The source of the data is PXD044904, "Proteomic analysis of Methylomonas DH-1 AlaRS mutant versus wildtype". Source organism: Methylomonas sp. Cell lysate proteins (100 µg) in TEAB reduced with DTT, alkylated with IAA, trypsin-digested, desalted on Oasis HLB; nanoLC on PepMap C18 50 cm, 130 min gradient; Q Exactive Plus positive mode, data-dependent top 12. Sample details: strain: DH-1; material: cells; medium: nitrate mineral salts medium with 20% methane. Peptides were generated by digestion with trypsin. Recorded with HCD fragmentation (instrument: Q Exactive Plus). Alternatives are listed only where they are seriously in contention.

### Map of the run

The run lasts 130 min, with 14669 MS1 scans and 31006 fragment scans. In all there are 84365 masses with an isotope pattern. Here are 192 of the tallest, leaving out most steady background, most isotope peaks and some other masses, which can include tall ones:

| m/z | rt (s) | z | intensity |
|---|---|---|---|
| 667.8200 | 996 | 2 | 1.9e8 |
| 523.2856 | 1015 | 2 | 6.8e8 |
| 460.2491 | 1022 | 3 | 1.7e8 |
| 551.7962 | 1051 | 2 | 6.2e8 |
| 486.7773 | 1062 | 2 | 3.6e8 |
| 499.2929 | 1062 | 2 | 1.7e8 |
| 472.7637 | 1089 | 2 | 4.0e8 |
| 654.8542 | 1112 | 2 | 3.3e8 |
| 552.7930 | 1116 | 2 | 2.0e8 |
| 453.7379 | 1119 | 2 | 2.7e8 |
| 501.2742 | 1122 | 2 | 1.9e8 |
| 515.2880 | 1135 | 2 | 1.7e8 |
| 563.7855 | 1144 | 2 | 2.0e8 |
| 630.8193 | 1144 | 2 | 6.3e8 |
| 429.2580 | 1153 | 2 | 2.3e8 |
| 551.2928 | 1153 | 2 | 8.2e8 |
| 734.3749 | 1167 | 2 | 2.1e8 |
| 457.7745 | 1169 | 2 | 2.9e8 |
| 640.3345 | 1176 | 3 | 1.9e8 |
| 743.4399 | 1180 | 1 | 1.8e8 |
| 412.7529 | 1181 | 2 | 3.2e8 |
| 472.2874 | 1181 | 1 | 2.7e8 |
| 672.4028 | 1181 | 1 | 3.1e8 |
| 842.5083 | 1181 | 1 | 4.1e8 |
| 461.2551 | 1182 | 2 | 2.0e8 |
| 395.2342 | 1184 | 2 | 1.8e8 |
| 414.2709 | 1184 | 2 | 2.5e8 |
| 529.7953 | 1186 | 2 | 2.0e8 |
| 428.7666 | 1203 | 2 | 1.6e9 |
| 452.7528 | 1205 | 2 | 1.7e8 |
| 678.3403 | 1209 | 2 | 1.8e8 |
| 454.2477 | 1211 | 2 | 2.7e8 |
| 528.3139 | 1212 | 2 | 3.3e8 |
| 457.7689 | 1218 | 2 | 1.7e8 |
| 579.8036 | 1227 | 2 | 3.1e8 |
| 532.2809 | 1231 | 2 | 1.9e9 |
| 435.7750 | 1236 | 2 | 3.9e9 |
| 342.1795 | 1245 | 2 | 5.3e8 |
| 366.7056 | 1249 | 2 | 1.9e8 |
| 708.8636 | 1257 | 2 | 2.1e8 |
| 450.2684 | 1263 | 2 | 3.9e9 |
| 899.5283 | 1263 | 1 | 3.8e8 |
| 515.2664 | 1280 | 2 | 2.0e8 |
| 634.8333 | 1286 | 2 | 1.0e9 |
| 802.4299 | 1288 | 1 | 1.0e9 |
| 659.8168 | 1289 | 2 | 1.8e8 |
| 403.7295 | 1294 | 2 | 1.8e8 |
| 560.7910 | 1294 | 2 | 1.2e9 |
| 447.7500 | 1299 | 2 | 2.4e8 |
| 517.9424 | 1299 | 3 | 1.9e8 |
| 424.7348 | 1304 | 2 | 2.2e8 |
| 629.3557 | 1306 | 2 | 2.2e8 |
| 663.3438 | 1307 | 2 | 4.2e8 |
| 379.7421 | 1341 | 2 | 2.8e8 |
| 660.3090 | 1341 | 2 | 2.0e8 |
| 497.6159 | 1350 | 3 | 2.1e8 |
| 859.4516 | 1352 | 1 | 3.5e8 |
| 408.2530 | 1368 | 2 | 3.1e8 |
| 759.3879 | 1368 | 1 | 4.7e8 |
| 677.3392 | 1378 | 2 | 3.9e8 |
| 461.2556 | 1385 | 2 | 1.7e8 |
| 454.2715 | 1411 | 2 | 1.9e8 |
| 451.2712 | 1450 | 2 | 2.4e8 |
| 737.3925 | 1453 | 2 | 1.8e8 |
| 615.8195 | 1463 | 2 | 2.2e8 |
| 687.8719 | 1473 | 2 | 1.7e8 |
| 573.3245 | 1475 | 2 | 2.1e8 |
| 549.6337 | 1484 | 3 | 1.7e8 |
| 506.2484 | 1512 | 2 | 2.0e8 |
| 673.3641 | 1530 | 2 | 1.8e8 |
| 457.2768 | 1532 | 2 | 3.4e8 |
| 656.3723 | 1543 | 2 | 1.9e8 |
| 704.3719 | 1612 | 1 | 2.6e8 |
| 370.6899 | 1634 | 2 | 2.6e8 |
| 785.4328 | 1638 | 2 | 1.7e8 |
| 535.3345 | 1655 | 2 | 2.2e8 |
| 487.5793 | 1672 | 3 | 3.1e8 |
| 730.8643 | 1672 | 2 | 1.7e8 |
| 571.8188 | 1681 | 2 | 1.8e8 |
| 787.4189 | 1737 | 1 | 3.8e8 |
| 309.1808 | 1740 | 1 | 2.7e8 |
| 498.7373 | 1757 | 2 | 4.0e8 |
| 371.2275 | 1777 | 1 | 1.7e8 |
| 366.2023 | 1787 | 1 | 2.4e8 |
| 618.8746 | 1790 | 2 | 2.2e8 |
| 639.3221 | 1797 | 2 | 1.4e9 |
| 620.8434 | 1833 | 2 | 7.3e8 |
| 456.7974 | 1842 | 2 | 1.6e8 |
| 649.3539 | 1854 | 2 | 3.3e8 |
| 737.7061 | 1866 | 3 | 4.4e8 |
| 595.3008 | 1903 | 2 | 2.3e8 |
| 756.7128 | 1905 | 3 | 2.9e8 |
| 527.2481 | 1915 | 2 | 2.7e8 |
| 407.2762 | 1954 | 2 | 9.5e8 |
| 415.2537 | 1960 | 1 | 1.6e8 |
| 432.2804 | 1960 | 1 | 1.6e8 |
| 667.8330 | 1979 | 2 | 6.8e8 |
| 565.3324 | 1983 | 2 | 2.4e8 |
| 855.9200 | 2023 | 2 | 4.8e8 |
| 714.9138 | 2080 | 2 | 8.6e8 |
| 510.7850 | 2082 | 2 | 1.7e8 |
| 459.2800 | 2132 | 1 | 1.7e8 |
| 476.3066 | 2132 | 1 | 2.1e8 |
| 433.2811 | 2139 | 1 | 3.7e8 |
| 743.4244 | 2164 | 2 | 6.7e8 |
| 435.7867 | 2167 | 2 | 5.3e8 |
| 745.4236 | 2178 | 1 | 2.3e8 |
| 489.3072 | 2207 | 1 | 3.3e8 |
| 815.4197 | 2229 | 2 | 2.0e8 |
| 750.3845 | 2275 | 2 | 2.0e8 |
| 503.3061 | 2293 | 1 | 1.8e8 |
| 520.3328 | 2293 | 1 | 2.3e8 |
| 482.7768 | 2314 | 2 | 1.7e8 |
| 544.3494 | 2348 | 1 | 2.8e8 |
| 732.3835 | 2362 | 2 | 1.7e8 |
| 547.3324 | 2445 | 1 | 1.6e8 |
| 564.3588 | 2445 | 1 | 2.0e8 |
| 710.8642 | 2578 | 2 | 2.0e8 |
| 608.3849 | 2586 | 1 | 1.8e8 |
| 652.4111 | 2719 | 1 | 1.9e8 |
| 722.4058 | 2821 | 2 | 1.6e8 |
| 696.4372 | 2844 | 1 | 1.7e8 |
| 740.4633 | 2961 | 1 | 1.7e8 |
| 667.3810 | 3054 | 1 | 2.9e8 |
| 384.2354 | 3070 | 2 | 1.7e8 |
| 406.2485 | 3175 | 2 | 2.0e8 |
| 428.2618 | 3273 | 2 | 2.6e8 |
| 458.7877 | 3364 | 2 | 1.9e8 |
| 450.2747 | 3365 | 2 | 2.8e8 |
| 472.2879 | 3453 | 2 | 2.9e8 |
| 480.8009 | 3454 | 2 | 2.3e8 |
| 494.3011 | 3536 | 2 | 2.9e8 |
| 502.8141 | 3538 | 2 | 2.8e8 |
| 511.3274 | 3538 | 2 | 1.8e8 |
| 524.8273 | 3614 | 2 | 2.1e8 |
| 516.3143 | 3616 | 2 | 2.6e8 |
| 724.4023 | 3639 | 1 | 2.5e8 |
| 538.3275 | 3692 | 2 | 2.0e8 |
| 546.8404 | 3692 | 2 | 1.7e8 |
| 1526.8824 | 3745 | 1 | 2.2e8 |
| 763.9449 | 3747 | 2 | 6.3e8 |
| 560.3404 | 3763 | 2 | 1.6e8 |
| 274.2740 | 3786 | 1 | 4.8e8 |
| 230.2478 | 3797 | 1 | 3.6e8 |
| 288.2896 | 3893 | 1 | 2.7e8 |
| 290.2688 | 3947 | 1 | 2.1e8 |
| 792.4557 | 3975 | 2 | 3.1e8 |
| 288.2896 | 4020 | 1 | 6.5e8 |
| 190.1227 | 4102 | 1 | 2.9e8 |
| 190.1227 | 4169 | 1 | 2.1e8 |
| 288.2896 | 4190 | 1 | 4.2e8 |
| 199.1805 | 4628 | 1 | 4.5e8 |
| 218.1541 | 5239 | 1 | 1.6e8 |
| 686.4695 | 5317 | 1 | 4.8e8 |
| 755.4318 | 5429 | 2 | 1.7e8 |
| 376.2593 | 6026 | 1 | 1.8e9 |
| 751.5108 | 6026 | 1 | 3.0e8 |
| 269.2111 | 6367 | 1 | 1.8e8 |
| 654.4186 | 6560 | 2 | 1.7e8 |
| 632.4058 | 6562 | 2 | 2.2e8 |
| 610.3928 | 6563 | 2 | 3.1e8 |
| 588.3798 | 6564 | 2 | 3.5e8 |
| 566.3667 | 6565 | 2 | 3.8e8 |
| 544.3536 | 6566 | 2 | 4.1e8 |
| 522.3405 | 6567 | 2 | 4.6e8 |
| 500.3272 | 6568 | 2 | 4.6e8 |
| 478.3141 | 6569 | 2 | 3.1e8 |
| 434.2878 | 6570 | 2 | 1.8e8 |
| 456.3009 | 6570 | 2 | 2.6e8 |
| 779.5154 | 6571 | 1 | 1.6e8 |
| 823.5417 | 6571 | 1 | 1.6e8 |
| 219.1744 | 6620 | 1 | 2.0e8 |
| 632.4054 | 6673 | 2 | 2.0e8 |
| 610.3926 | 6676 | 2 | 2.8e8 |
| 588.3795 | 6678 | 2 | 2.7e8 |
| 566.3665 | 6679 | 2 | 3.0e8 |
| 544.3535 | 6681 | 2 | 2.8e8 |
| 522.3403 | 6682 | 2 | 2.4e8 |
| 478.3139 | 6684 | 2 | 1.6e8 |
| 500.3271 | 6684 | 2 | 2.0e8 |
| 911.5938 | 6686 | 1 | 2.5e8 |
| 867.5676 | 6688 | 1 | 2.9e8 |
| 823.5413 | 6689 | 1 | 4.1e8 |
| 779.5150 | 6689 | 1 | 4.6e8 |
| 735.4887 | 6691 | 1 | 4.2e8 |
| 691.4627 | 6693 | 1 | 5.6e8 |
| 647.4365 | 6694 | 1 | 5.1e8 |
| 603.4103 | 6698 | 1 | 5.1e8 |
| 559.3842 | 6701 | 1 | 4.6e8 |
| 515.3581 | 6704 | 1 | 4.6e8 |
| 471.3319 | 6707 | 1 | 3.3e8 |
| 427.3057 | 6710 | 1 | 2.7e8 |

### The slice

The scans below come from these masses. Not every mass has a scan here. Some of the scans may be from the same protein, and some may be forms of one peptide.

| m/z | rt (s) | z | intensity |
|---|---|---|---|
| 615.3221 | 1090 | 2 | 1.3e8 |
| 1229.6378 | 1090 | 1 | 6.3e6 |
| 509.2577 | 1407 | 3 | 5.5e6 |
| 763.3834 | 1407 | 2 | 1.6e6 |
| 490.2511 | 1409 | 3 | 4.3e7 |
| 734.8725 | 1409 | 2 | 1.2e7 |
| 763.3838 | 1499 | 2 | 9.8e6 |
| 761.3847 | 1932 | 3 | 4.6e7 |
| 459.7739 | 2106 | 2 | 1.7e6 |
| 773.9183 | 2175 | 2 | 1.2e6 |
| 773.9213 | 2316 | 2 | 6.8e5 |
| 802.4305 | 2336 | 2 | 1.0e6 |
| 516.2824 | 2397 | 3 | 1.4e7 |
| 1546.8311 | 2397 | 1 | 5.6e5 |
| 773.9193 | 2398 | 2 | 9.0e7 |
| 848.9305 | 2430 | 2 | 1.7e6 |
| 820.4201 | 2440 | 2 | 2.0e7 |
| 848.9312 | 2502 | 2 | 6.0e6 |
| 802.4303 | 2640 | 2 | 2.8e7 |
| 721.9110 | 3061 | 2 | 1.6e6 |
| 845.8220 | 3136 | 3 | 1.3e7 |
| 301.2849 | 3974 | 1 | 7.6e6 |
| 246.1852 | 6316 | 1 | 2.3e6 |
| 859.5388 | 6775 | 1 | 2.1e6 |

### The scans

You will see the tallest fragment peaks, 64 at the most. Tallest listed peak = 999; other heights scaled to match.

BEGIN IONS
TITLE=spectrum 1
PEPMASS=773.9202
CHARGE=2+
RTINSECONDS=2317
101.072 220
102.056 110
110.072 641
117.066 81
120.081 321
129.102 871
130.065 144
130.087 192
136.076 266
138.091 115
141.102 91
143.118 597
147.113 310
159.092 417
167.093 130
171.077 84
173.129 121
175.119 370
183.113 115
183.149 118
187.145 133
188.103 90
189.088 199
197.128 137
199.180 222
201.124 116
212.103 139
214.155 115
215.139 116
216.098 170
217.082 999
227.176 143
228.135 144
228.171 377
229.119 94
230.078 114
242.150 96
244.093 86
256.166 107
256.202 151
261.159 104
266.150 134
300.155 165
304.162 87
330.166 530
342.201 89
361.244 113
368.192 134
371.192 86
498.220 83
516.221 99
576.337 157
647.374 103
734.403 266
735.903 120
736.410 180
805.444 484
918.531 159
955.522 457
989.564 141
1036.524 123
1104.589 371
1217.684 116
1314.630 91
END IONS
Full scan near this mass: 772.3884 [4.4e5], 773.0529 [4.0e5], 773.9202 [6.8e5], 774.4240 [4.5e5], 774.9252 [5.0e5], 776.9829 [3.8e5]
Peak labels: 147.113 [y1] | 361.244 [y3] | 576.337 [y5] | 647.374 [y6] | 734.403 [y7] | 805.444 [y8] | 918.531 [y9] | 989.564 [y10] | 1104.589 [y11] | 1217.684 [y12] | 217.082 [b2] | 330.166 [b3] | 129.102 [y1-H2O] | 130.087 [y1-NH3] | 189.088 [a2] | 256.166 [AIA internal] | 300.155 [IDA internal] | 342.201 [LID internal] | 371.192 [DAIA internal] | 101.072 [Q immonium] | 102.056 [E immonium]
Suggested sequence: SELIDAIASASQLTK, probability 0.99
Source protein: DNA-binding protein HU (A1332_05560, A0A177MQF8, Methylomonas methanica)

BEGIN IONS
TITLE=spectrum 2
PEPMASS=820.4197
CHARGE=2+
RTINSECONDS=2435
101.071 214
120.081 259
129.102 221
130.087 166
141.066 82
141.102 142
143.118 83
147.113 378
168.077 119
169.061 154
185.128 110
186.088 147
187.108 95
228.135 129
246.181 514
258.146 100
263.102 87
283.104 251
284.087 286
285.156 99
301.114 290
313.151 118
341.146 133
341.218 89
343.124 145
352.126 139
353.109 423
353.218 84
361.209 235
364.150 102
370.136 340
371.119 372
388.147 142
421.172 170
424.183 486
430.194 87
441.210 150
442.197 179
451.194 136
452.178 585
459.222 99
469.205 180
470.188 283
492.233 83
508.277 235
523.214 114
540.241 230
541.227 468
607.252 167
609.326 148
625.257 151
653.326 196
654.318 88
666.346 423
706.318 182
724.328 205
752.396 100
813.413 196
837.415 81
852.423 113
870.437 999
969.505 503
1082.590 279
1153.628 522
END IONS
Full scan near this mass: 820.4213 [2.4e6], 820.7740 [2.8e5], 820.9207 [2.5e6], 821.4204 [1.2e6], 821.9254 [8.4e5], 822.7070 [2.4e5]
Peak labels: 147.113 [y1] | 246.181 [y2] | 361.209 [y3] | 508.277 [y4] | 609.326 [y5] | 666.346 [y6] | 813.413 [y7] | 870.437 [y8] | 969.505 [y9] | 1082.590 [y10] | 1153.628 [y11] | 186.088 [b2] | 301.114 [b3] | 388.147 [b4] | 129.102 [y1-H2O] | 130.087 [y1-NH3] | 852.423 [y8-H2O] | 168.077 [b2-H2O] | 169.061 [b2-NH3] | 283.104 [b3-H2O] | 284.087 [b3-NH3] | 370.136 [b4-H2O] | 371.119 [b4-NH3] | 469.205 [b5-H2O] | 470.188 [b5-NH3] | 540.241 [b6-H2O] | 541.227 [b6-NH3] | 653.326 [b7-H2O] | 752.396 [b8-H2O] | 101.071 [a1] | 185.128 [AL internal] | 187.108 [SV internal] | 258.146 [SVA internal] | 263.102 [FD internal] | 341.218 [ALVG internal] | 364.150 [TFD internal] | 421.172 [GTFD internal] | 120.081 [F immonium]
Suggested sequence: QGDSVALVGFGTFDVK, probability 0.99
Source protein: DNA-binding protein HU (A1332_05560, A0A177MQF8, Methylomonas methanica)

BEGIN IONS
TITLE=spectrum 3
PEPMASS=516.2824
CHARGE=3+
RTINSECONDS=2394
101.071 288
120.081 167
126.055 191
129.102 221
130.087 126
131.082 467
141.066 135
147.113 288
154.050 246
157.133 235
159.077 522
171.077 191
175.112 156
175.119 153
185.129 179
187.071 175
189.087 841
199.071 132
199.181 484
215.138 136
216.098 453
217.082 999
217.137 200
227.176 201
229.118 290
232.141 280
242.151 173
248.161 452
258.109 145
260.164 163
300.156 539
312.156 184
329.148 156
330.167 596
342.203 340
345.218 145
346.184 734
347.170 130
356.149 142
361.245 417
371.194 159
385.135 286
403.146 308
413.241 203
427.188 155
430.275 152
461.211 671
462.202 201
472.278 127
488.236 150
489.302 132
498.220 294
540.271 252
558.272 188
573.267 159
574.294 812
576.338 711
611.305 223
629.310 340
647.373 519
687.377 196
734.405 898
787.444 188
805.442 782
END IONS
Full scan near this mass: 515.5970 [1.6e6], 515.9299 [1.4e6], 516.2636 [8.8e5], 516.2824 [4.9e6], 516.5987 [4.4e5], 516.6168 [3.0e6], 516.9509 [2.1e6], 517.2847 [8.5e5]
Same neutral mass as scan 1, in a different charge state. Recurring here: scan 1's b2, b3, y1, y3, y5, y6, y7 and y8.
Peak labels: 147.113 [y1] | 248.161 [y2] | 361.245 [y3] | 489.302 [y4] | 576.338 [y5] | 647.373 [y6] | 734.405 [y7] | 805.442 [y8] | 217.082 [b2] | 330.167 [b3] | 558.272 [b5] | 629.310 [b6] | 129.102 [y1-H2O] | 130.087 [y1-NH3] | 472.278 [y4-NH3] | 199.071 [b2-H2O] | 312.156 [b3-H2O] | 540.271 [b5-H2O] | 611.305 [b6-H2O] | 189.087 [a2] | 131.082 [AS-CO internal] | 141.066 [AS-H2O internal] | 157.133 [AI-CO internal] | 159.077 [AS internal] | 185.129 [AI internal] | 187.071 [DA internal] | 199.181 [LI-CO internal] | 215.138 [LT internal] | 216.098 [SQ internal] | 227.176 [LI internal] | 229.118 [ID internal] | 242.151 [QL internal] | 300.156 [IDA internal] | 342.203 [LID internal] | 371.194 [DAIA internal] | 413.241 [LIDA internal] | 101.071 [Q immonium]
Suggested sequence: SELIDAIASASQLTK, probability 0.99
Source protein: DNA-binding protein HU (A1332_05560, A0A177MQF8, Methylomonas methanica)
Likely co-fragmented peptide: MLQEAVDALLDNGR [z=3] - 175.119 [y1] | 232.141 [y2] | 346.184 [y3] | 461.211 [y4] | 573.267 [b5] | 574.294 [y5] | 687.377 [y6]

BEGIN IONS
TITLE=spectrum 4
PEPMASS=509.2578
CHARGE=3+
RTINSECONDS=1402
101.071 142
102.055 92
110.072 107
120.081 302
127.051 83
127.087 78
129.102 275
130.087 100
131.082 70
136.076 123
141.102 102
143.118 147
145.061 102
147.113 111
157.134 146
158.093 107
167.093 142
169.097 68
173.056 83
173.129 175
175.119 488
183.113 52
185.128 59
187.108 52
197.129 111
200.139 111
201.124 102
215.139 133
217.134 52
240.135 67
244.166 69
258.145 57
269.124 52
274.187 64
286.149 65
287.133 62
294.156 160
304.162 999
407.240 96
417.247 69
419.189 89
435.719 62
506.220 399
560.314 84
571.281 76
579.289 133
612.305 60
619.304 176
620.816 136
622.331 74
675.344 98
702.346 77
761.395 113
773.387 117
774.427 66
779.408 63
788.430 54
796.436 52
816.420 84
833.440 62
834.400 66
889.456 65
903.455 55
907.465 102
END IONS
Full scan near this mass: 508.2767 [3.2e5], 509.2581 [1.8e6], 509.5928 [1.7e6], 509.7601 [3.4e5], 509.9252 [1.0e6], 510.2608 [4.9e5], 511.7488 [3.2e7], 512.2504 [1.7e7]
Peak labels: 175.119 [y1] | 304.162 [y2] | 419.189 [y3] | 506.220 [y4] | 619.304 [y5] | 834.400 [y7] | 571.281 [y9 2+] | 620.816 [y10 2+] | 173.056 [b2] | 579.289 [b5] | 779.408 [b7] | 907.465 [b8] | 158.093 [y1-NH3] | 286.149 [y2-H2O] | 287.133 [y2-NH3] | 612.305 [y10-NH3 2+] | 761.395 [b7-H2O] | 889.456 [b8-H2O] | 145.061 [a2] | 258.145 [a3] | 173.129 [IS-CO internal] | 183.113 [IS-H2O internal] | 201.124 [IS internal] | 294.156 [VH(+57.02) internal] | 407.240 [LVH(+57.02) internal] | 101.071 [Q immonium] | 102.055 [E immonium] | 110.072 [H immonium]
Suggested sequence: DGLVH(+57.02)ISQISDER, probability 0.90
Source protein: Polyribonucleotide nucleotidyltransferase (pnp, A0A291IL37, Methylomonas koyamae)

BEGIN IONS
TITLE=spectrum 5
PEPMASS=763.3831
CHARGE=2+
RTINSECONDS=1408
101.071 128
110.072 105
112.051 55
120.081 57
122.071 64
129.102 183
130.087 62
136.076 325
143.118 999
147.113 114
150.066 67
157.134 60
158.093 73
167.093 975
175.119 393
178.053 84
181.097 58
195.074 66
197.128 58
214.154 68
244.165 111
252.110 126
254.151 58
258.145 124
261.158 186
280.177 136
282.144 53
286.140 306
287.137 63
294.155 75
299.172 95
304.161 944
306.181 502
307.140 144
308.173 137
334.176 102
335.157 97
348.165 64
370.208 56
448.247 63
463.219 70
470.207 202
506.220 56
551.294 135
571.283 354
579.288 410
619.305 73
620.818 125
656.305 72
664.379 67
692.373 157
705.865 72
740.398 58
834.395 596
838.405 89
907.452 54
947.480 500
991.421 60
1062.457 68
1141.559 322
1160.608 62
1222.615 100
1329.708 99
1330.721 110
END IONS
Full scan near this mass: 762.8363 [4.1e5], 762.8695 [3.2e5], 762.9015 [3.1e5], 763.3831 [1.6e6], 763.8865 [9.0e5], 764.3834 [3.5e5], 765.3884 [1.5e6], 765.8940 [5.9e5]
Same neutral mass as scan 4, in a different charge state and at about the same time. Shared peaks include that scan's b5, y1, y2, y4, y5, y7, y9 2+ and y10 2+.
Peak labels: 175.119 [y1] | 304.161 [y2] | 506.220 [y4] | 619.305 [y5] | 834.395 [y7] | 947.480 [y8] | 1141.559 [y9] | 571.283 [y9 2+] | 620.818 [y10 2+] | 705.865 [y12 2+] | 286.140 [b3] | 579.288 [b5] | 692.373 [b6] | 1222.615 [b11] | 158.093 [y1-NH3] | 287.137 [y2-NH3] | 258.145 [a3] | 551.294 [a5] | 664.379 [a6] | 280.177 [H(+57.02)I-CO internal] | 294.155 [VH(+57.02) internal] | 308.173 [H(+57.02)I internal] | 101.071 [Q immonium] | 110.072 [H immonium]
Suggested sequence: DGLVH(+57.02)ISQISDER, probability 0.90
Source protein: Polyribonucleotide nucleotidyltransferase (pnp, A0A291IL37, Methylomonas koyamae)

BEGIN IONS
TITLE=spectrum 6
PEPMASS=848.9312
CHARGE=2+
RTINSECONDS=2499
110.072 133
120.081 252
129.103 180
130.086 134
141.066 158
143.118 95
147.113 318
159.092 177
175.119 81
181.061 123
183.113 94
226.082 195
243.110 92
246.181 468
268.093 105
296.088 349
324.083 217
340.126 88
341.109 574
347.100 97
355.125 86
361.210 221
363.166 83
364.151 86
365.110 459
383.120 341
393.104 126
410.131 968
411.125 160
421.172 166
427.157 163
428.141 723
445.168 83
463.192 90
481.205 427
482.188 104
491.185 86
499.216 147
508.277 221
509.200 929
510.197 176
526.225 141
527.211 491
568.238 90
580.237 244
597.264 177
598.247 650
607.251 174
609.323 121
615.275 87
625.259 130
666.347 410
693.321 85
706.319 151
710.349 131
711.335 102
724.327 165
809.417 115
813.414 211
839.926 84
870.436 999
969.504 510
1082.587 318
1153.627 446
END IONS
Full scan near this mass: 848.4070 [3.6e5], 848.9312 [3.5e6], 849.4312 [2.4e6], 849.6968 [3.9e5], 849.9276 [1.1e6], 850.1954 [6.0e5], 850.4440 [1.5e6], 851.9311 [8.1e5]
Peak labels: -
Suggested sequence: no peptide assigned

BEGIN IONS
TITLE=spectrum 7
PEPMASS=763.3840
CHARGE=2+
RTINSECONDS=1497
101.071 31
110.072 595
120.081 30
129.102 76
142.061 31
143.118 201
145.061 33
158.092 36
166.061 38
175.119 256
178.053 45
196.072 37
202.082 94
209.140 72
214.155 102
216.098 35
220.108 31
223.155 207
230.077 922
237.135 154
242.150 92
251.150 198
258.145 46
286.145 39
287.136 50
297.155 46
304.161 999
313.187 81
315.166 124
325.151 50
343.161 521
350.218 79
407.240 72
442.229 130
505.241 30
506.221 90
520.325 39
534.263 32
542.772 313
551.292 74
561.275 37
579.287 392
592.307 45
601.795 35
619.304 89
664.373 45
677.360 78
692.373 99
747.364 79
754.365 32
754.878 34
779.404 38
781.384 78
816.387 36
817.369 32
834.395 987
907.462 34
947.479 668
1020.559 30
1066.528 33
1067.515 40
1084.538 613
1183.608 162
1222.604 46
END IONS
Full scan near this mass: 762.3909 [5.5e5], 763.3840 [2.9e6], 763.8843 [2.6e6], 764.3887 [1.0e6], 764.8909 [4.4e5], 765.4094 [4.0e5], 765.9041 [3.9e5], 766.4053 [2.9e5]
The same precursor as scan 5. A modification may sit on another residue here, which would move the fragments between the two sites. The peaks in common include that scan's b6, b11, y1, y2, y4, y5, y7 and y8.
Peak labels: 175.119 [y1] | 304.161 [y2] | 506.221 [y4] | 619.304 [y5] | 747.364 [y6] | 834.395 [y7] | 947.479 [y8] | 1084.538 [y9] | 542.772 [y9 2+] | 1183.608 [y10] | 592.307 [y10 2+] | 677.360 [y12 2+] | 230.077 [b2] | 343.161 [b3] | 442.229 [b4] | 579.287 [b5] | 692.373 [b6] | 779.404 [b7] | 907.462 [b8] | 1222.604 [b11] | 158.092 [y1-NH3] | 287.136 [y2-NH3] | 816.387 [y7-H2O] | 817.369 [y7-NH3] | 1066.528 [y9-H2O] | 1067.515 [y9-NH3] | 534.263 [y9-NH3 2+] | 325.151 [b3-H2O] | 561.275 [b5-H2O] | 145.061 [a1] | 202.082 [a2] | 315.166 [a3] | 551.292 [a5] | 664.373 [a6] | 754.878 [precursor-NH3 2+] | 209.140 [VH-CO internal] | 214.155 [QI-CO internal] | 216.098 [SQ internal] | 223.155 [HI-CO internal] | 237.135 [VH internal] | 242.150 [QI internal] | 251.150 [HI internal] | 350.218 [LVH internal] | 407.240 [GLVH internal] | 101.071 [Q immonium] | 110.072 [H immonium]
Suggested sequence: (+57.02)-DGLVHISQISDER, probability 0.80 / D(+57.02)GLVHISQISDER, probability 0.05
Too few site-determining ions to place the modification firmly.
Source protein: Polyribonucleotide nucleotidyltransferase (pnp, A0A291IL37, Methylomonas koyamae)

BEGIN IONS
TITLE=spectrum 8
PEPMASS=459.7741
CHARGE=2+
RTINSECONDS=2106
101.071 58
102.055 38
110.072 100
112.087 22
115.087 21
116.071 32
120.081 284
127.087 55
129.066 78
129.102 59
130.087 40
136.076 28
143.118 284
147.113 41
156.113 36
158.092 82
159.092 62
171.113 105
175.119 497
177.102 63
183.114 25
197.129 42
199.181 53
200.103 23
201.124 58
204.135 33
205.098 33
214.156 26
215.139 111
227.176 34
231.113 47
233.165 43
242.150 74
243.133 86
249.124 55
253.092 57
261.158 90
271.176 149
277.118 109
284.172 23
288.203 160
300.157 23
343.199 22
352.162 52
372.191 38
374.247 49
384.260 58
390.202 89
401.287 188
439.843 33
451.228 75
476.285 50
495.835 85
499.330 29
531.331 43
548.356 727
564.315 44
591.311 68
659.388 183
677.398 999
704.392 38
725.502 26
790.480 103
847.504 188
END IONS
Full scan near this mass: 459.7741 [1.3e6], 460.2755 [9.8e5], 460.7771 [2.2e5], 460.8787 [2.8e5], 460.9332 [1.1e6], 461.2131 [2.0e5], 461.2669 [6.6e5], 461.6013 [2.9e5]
Peak labels: 175.119 [y1] | 288.203 [y2] | 401.287 [y3] | 548.356 [y4] | 677.398 [y5] | 790.480 [y6] | 847.504 [y7] | 129.066 [b2] | 242.150 [b3] | 158.092 [y1-NH3] | 271.176 [y2-NH3] | 384.260 [y3-NH3] | 531.331 [y4-NH3] | 659.388 [y5-H2O] | 101.071 [a2] | 214.156 [a3] | 143.118 [GI-CO internal] | 171.113 [GI internal] | 199.181 [LL-CO internal] | 215.139 [IE-CO internal] | 227.176 [LL internal] | 233.165 [FL-CO internal] | 243.133 [IE internal] | 249.124 [EF-CO internal] | 261.158 [FL internal] | 277.118 [EF internal] | 300.157 [GIE internal] | 372.191 [IEF-H2O internal] | 374.247 [FLL internal] | 390.202 [IEF internal] | 102.055 [E immonium] | 112.087 [R-NH3 immonium] | 120.081 [F immonium]
Suggested sequence: AGIEFLLR, probability 0.99
Source protein: Squalene-hopene cyclase (A1356_17450, A0A291IH17, Methylomonas koyamae)

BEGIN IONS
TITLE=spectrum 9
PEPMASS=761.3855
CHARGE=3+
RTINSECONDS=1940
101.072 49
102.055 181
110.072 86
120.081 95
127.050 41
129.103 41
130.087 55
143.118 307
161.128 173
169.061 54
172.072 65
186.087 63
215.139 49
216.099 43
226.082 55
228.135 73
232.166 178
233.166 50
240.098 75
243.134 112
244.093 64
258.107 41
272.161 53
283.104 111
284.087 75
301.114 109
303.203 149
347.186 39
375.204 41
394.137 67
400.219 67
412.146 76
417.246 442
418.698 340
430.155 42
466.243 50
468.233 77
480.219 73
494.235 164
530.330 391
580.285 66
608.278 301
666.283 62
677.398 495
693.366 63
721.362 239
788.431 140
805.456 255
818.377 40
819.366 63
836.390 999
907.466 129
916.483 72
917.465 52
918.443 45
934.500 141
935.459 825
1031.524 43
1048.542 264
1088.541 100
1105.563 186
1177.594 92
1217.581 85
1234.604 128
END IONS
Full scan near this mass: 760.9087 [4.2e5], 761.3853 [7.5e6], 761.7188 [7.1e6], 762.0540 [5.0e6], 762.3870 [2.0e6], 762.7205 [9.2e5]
Peak labels: -
Suggested sequence: none found

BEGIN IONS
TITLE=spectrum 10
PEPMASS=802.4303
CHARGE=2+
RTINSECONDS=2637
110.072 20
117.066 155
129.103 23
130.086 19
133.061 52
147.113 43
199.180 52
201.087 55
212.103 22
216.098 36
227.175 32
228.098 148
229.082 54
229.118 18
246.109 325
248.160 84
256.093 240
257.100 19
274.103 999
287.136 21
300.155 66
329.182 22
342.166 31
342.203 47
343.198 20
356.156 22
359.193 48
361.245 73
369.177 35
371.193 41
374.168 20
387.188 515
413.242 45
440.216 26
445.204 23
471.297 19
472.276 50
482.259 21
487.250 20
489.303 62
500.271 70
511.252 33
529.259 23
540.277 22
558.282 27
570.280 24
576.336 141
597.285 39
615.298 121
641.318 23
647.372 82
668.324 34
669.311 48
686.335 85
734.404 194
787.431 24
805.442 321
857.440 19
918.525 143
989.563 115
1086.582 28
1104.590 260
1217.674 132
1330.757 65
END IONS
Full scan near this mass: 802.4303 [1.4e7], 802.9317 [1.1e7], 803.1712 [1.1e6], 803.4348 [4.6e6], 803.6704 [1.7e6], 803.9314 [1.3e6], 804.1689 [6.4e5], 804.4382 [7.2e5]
Compared with scan 1, this peptide measures about 57.02 Da heavier. The peaks in common include that scan's y5, y6, y7, y8, y9, y10, y11 and y12. Moved by the same mass: scan 1's b2 to 274.103, b3 to 387.188.
Peak labels: 147.113 [y1] | 248.160 [y2] | 361.245 [y3] | 489.303 [y4] | 576.336 [y5] | 647.372 [y6] | 734.404 [y7] | 805.442 [y8] | 918.525 [y9] | 989.563 [y10] | 1104.590 [y11] | 1217.674 [y12] | 1330.757 [y13] | 274.103 [b2] | 387.188 [b3] | 500.271 [b4] | 615.298 [b5] | 686.335 [b6] | 129.103 [y1-H2O] | 130.086 [y1-NH3] | 471.297 [y4-H2O] | 472.276 [y4-NH3] | 787.431 [y8-H2O] | 1086.582 [y11-H2O] | 256.093 [b2-H2O] | 369.177 [b3-H2O] | 482.259 [b4-H2O] | 597.285 [b5-H2O] | 668.324 [b6-H2O] | 117.066 [a1] | 246.109 [a2] | 359.193 [a3] | 199.180 [LI-CO internal] | 216.098 [SQ internal] | 227.175 [LI internal] | 229.118 [ID internal] | 287.136 [ASQ internal] | 300.155 [IDA internal] | 329.182 [SQL internal] | 342.203 [LID internal] | 343.198 [QLT internal] | 371.193 [DAIA internal] | 374.168 [SASQ internal] | 413.242 [LIDA internal]
Suggested sequence: (+57.02)-SELIDAIASASQLTK, probability 0.65 / SE(+57.02)LIDAIASASQLTK, probability 0.05
Too few site-determining ions to place the modification firmly.
Source protein: DNA-binding protein HU (A1332_05560, A0A177MQF8, Methylomonas methanica), if the peptide is right

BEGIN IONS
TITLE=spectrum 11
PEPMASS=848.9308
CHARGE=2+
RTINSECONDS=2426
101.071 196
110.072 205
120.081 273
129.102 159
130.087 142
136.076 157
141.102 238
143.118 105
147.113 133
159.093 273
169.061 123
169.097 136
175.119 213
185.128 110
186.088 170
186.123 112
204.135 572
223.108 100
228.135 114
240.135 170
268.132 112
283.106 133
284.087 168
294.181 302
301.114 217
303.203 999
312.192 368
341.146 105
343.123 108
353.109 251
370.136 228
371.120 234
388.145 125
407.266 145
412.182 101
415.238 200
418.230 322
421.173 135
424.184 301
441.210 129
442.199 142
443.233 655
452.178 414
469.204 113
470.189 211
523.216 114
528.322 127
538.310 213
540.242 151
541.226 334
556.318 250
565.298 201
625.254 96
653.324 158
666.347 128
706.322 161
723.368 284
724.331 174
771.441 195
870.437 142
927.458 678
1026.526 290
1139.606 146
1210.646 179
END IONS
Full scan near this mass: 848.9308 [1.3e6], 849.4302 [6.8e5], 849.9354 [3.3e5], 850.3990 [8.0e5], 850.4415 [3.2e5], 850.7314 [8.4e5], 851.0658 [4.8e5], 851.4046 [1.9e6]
Peak labels: 204.135 [y1] | 303.203 [y2] | 418.230 [y3] | 565.298 [y4] | 666.347 [y5] | 723.368 [y6] | 870.437 [y7] | 927.458 [y8] | 1026.526 [y9] | 1139.606 [y10] | 1210.646 [y11] | 186.088 [b2] | 301.114 [b3] | 388.145 [b4] | 186.123 [y1-H2O] | 169.061 [b2-NH3] | 283.106 [b3-H2O] | 284.087 [b3-NH3] | 370.136 [b4-H2O] | 371.120 [b4-NH3] | 469.204 [b5-H2O] | 470.189 [b5-NH3] | 540.242 [b6-H2O] | 541.226 [b6-NH3] | 653.324 [b7-H2O] | 101.071 [a1] | 185.128 [AL internal] | 421.173 [GTFD internal] | 120.081 [F immonium]
Suggested sequence: QGDSVALVGFGTFDVK(+57.02), probability 0.50 / QGDSVALVGFGTFD(+57.02)VK, probability 0.05
Too few site-determining ions to place the modification firmly.
Source protein: DNA-binding protein HU (A1332_05560, A0A177MQF8, Methylomonas methanica), if the peptide is right

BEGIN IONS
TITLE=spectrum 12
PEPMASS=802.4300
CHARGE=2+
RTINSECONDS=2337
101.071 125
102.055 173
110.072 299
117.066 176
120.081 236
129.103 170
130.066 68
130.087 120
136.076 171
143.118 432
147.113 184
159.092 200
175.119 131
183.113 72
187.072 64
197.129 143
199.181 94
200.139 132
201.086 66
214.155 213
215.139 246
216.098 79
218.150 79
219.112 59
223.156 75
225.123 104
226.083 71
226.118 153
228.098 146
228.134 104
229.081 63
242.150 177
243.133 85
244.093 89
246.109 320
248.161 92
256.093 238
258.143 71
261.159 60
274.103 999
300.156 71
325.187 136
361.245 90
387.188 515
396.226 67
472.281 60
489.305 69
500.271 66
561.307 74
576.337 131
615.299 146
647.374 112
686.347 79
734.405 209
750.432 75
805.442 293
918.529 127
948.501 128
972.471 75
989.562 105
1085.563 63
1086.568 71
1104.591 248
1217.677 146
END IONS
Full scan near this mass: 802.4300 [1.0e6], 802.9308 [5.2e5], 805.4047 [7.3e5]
Against scan 1, the neutral mass is about 57.02 Da heavier. The peaks in common include that scan's y5, y6, y7, y8, y9, y10, y11 and y12. Moved by the same mass: scan 1's b2 to 274.103, b3 to 387.188.
Peak labels: 147.113 [y1] | 248.161 [y2] | 361.245 [y3] | 489.305 [y4] | 576.337 [y5] | 647.374 [y6] | 734.405 [y7] | 805.442 [y8] | 918.529 [y9] | 989.562 [y10] | 1104.591 [y11] | 1217.677 [y12] | 274.103 [b2] | 387.188 [b3] | 500.271 [b4] | 615.299 [b5] | 129.103 [y1-H2O] | 130.087 [y1-NH3] | 472.281 [y4-NH3] | 256.093 [b2-H2O] | 117.066 [a1] | 246.109 [a2] | 187.072 [DA internal] | 197.129 [LT-H2O internal] | 214.155 [QL-CO internal] | 215.139 [LT internal] | 216.098 [SQ internal] | 225.123 [EL-H2O internal] | 242.150 [QL internal] | 243.133 [EL internal] | 300.156 [IDA internal] | 101.071 [Q immonium] | 102.055 [E immonium]
Suggested sequence: (+57.02)-SELIDAIASASQLTK, probability 0.75
Source protein: DNA-binding protein HU (A1332_05560, A0A177MQF8, Methylomonas methanica), if the peptide is right

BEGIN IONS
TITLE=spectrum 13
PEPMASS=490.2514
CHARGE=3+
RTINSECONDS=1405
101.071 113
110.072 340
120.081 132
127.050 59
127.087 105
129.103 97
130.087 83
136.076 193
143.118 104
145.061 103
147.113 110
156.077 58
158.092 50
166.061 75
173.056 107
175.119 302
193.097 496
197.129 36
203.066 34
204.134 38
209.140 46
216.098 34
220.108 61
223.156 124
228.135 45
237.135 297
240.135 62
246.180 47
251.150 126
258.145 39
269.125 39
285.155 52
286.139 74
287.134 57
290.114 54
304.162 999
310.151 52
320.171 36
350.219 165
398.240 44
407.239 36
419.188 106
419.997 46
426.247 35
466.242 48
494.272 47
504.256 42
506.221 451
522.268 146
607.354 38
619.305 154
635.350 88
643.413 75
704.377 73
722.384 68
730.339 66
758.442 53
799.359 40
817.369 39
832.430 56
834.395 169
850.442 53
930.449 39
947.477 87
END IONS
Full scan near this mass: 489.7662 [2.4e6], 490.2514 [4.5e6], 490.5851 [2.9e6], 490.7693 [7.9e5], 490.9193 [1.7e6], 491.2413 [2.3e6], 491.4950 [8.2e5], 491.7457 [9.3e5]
Against scan 4, the neutral mass is about 57.02 Da lighter. Shared peaks include scan 4's b2, y1, y2, y3, y4, y5 and y7. Shifted by that mass: that scan's b5 to 522.268, b7 to 722.384, b8 to 850.442.
Peak labels: 175.119 [y1] | 304.162 [y2] | 419.188 [y3] | 506.221 [y4] | 619.305 [y5] | 834.395 [y7] | 947.477 [y8] | 173.056 [b2] | 286.139 [b3] | 522.268 [b5] | 635.350 [b6] | 722.384 [b7] | 850.442 [b8] | 158.092 [y1-NH3] | 287.134 [y2-NH3] | 730.339 [y6-NH3] | 817.369 [y7-NH3] | 930.449 [y8-NH3] | 504.256 [b5-H2O] | 704.377 [b7-H2O] | 832.430 [b8-H2O] | 145.061 [a2] | 258.145 [a3] | 494.272 [a5] | 607.354 [a6] | 203.066 [SD internal] | 209.140 [VH-CO internal] | 216.098 [SQ internal] | 223.156 [HI-CO internal] | 237.135 [VH internal] | 251.150 [HI internal] | 350.219 [LVH internal] | 407.239 [GLVH internal] | 466.242 [HISQ internal] | 101.071 [Q immonium] | 110.072 [H immonium]
Suggested sequence: DGLVHISQISDER, probability 0.99
Source protein: Polyribonucleotide nucleotidyltransferase (pnp, A0A291IL37, Methylomonas koyamae)

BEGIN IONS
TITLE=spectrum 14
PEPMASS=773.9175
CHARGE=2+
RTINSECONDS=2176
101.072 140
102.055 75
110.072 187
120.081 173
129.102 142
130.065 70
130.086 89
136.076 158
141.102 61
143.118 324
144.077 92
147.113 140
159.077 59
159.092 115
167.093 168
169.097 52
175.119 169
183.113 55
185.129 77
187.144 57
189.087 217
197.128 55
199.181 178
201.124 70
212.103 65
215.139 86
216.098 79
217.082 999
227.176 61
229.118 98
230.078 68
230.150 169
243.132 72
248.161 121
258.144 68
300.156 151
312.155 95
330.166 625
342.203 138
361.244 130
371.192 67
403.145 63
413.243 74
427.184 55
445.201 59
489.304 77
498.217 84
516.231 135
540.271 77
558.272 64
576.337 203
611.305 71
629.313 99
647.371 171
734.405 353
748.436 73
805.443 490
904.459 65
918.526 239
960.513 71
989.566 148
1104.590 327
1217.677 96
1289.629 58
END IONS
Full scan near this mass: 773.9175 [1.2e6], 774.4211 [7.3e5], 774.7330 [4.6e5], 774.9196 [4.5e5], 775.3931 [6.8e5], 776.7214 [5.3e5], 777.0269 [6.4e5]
The same neutral mass as scan 3, at another charge, but 4 min earlier. The peaks in common include that scan's y1, y2, y3, y4, y5, y6, y7 and y8.
Peak labels: 147.113 [y1] | 248.161 [y2] | 361.244 [y3] | 489.304 [y4] | 576.337 [y5] | 647.371 [y6] | 734.405 [y7] | 805.443 [y8] | 918.526 [y9] | 989.566 [y10] | 1104.590 [y11] | 1217.677 [y12] | 217.082 [b2] | 330.166 [b3] | 558.272 [b5] | 629.313 [b6] | 129.102 [y1-H2O] | 130.086 [y1-NH3] | 230.150 [y2-H2O] | 312.155 [b3-H2O] | 540.271 [b5-H2O] | 611.305 [b6-H2O] | 189.087 [a2] | 159.077 [AS internal] | 185.129 [AI internal] | 187.144 [LT-CO internal] | 197.128 [LT-H2O internal] | 199.181 [LI-CO internal] | 201.124 [ID-CO internal] | 215.139 [LT internal] | 216.098 [SQ internal] | 227.176 [LI internal] | 229.118 [ID internal] | 243.132 [EL internal] | 300.156 [IDA internal] | 342.203 [LID internal] | 371.192 [DAIA internal] | 101.072 [Q immonium] | 102.055 [E immonium]
Suggested sequence: SELIDAIASASQLTK, probability 0.99
Source protein: DNA-binding protein HU (A1332_05560, A0A177MQF8, Methylomonas methanica)

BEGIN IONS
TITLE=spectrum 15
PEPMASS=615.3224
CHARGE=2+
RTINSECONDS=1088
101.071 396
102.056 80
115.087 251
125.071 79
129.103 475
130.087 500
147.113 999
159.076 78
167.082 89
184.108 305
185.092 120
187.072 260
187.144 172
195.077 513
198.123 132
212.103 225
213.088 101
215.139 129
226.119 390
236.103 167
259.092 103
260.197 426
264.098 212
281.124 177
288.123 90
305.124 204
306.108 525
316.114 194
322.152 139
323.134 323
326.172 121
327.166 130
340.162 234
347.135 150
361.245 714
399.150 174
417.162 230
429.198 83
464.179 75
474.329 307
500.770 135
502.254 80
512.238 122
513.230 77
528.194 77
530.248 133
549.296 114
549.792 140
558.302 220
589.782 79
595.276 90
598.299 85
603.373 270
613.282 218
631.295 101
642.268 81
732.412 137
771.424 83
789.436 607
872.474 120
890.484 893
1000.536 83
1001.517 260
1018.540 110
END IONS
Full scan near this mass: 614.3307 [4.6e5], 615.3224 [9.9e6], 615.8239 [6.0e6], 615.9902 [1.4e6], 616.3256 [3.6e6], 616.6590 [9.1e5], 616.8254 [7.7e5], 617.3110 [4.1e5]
Peak labels: 147.113 [y1] | 260.197 [y2] | 361.245 [y3] | 474.329 [y4] | 603.373 [y5] | 732.412 [y6] | 789.436 [y7] | 890.484 [y8] | 1018.540 [y9] | 558.302 [y10 2+] | 212.103 [b2] | 340.162 [b3] | 129.103 [y1-H2O] | 130.087 [y1-NH3] | 771.424 [y7-H2O] | 872.474 [y8-H2O] | 1000.536 [y9-H2O] | 1001.517 [y9-NH3] | 500.770 [y9-H2O 2+] | 549.296 [y10-H2O 2+] | 549.792 [y10-NH3 2+] | 195.077 [b2-NH3] | 322.152 [b3-H2O] | 323.134 [b3-NH3] | 184.108 [a2] | 159.076 [TG internal] | 187.072 [GE internal] | 187.144 [IT-CO internal] | 198.123 [PQ-CO internal] | 215.139 [IT internal] | 226.119 [PQ internal] | 259.092 [EE internal] | 316.114 [GEE internal] | 327.166 [PQT internal] | 417.162 [TGEE internal] | 429.198 [GEEI internal] | 513.230 [PQTGE internal] | 101.071 [Q immonium] | 102.056 [E immonium]
Suggested sequence: NPQTGEEITIK, probability 0.99
Source protein: DNA-binding protein HU (A1332_05560, A0A177MQF8, Methylomonas methanica)

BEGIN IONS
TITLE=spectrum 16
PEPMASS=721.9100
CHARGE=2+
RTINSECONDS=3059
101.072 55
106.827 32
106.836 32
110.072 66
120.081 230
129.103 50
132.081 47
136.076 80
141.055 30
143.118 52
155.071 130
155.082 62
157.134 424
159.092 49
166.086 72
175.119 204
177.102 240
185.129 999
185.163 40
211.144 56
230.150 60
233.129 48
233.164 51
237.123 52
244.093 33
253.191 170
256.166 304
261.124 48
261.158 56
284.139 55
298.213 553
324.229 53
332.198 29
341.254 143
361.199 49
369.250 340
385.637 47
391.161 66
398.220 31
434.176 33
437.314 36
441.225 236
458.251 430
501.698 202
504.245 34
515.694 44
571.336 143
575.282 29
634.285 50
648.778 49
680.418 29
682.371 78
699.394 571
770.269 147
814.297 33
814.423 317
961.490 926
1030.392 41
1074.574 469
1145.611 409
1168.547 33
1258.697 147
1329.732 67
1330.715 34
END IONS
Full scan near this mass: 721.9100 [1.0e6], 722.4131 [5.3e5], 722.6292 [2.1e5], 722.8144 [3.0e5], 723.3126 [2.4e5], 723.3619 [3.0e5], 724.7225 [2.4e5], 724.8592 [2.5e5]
Peak labels: 175.119 [y1] | 361.199 [y2] | 458.251 [y3] | 571.336 [y4] | 699.394 [y5] | 814.423 [y6] | 961.490 [y7] | 1074.574 [y8] | 1145.611 [y9] | 1258.697 [y10] | 1329.732 [y11] | 185.129 [b2] | 298.213 [b3] | 369.250 [b4] | 441.225 [y3-NH3] | 682.371 [y5-NH3] | 157.134 [a2] | 341.254 [a4] | 211.144 [LP internal] | 233.164 [IF-CO internal] | 244.093 [DQ internal] | 256.166 [ALA internal] | 261.158 [IF internal] | 284.139 [PW internal] | 332.198 [AIF internal] | 391.161 [FDQ internal] | 504.245 [IFDQ internal] | 101.072 [Q immonium] | 120.081 [F immonium] | 159.092 [W immonium]
Suggested sequence: IALAIFDQLPWR, probability 0.99
Source protein: Squalene-hopene cyclase (A1356_17450, A0A291IH17, Methylomonas koyamae)

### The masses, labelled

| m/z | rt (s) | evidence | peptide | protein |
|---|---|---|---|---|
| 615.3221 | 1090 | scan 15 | NPQTGEEITIK | DNA-binding protein HU (A0A177MQF8) |
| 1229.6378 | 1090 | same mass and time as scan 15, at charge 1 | NPQTGEEITIK | DNA-binding protein HU (A0A177MQF8) |
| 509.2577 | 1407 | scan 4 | DGLVH(+57.02)ISQISDER | pnp |
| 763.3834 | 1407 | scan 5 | DGLVH(+57.02)ISQISDER | pnp |
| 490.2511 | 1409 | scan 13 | DGLVHISQISDER | pnp |
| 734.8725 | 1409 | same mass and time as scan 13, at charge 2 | DGLVHISQISDER | pnp |
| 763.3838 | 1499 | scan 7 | (+57.02)-DGLVHISQISDER (site uncertain) | pnp |
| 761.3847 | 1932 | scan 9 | unknown | - |
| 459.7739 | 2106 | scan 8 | AGIEFLLR | Squalene-hopene cyclase (A0A291IH17) |
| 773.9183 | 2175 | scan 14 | SELIDAIASASQLTK | DNA-binding protein HU (A0A177MQF8) |
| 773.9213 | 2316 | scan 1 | SELIDAIASASQLTK | DNA-binding protein HU (A0A177MQF8) |
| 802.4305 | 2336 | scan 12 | (+57.02)-SELIDAIASASQLTK (uncertain) | DNA-binding protein HU (A0A177MQF8), if the peptide is right |
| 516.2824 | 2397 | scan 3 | SELIDAIASASQLTK | DNA-binding protein HU (A0A177MQF8) |
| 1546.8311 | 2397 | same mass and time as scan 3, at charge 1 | SELIDAIASASQLTK | DNA-binding protein HU (A0A177MQF8) |
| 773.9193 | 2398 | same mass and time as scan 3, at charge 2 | SELIDAIASASQLTK | DNA-binding protein HU (A0A177MQF8) |
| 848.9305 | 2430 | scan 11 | QGDSVALVGFGTFDVK(+57.02) (only a guess) | DNA-binding protein HU (A0A177MQF8), if the peptide is right |
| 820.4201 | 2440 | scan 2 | QGDSVALVGFGTFDVK | DNA-binding protein HU (A0A177MQF8) |
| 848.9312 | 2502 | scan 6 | unknown | - |
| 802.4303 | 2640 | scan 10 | (+57.02)-SELIDAIASASQLTK (uncertain) | DNA-binding protein HU (A0A177MQF8), if the peptide is right |
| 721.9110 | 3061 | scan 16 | IALAIFDQLPWR | Squalene-hopene cyclase (A0A291IH17) |
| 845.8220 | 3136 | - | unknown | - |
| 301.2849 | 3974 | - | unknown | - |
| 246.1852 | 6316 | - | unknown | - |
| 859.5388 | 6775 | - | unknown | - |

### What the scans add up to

- Scans 1, 2, 3, 14 and 15: 3 peptides of DNA-binding protein HU (A1332_05560, A0A177MQF8, Methylomonas methanica). These scans cover residues 4-18, 38-53 and 62-72 of its 90 residues. Scans 10, 11 and 12 may belong here too.
- Scans 8 and 16: 2 peptides of Squalene-hopene cyclase (A1356_17450, A0A291IH17, Methylomonas koyamae). These scans cover residues 149-160 and 597-604 of its 652 residues.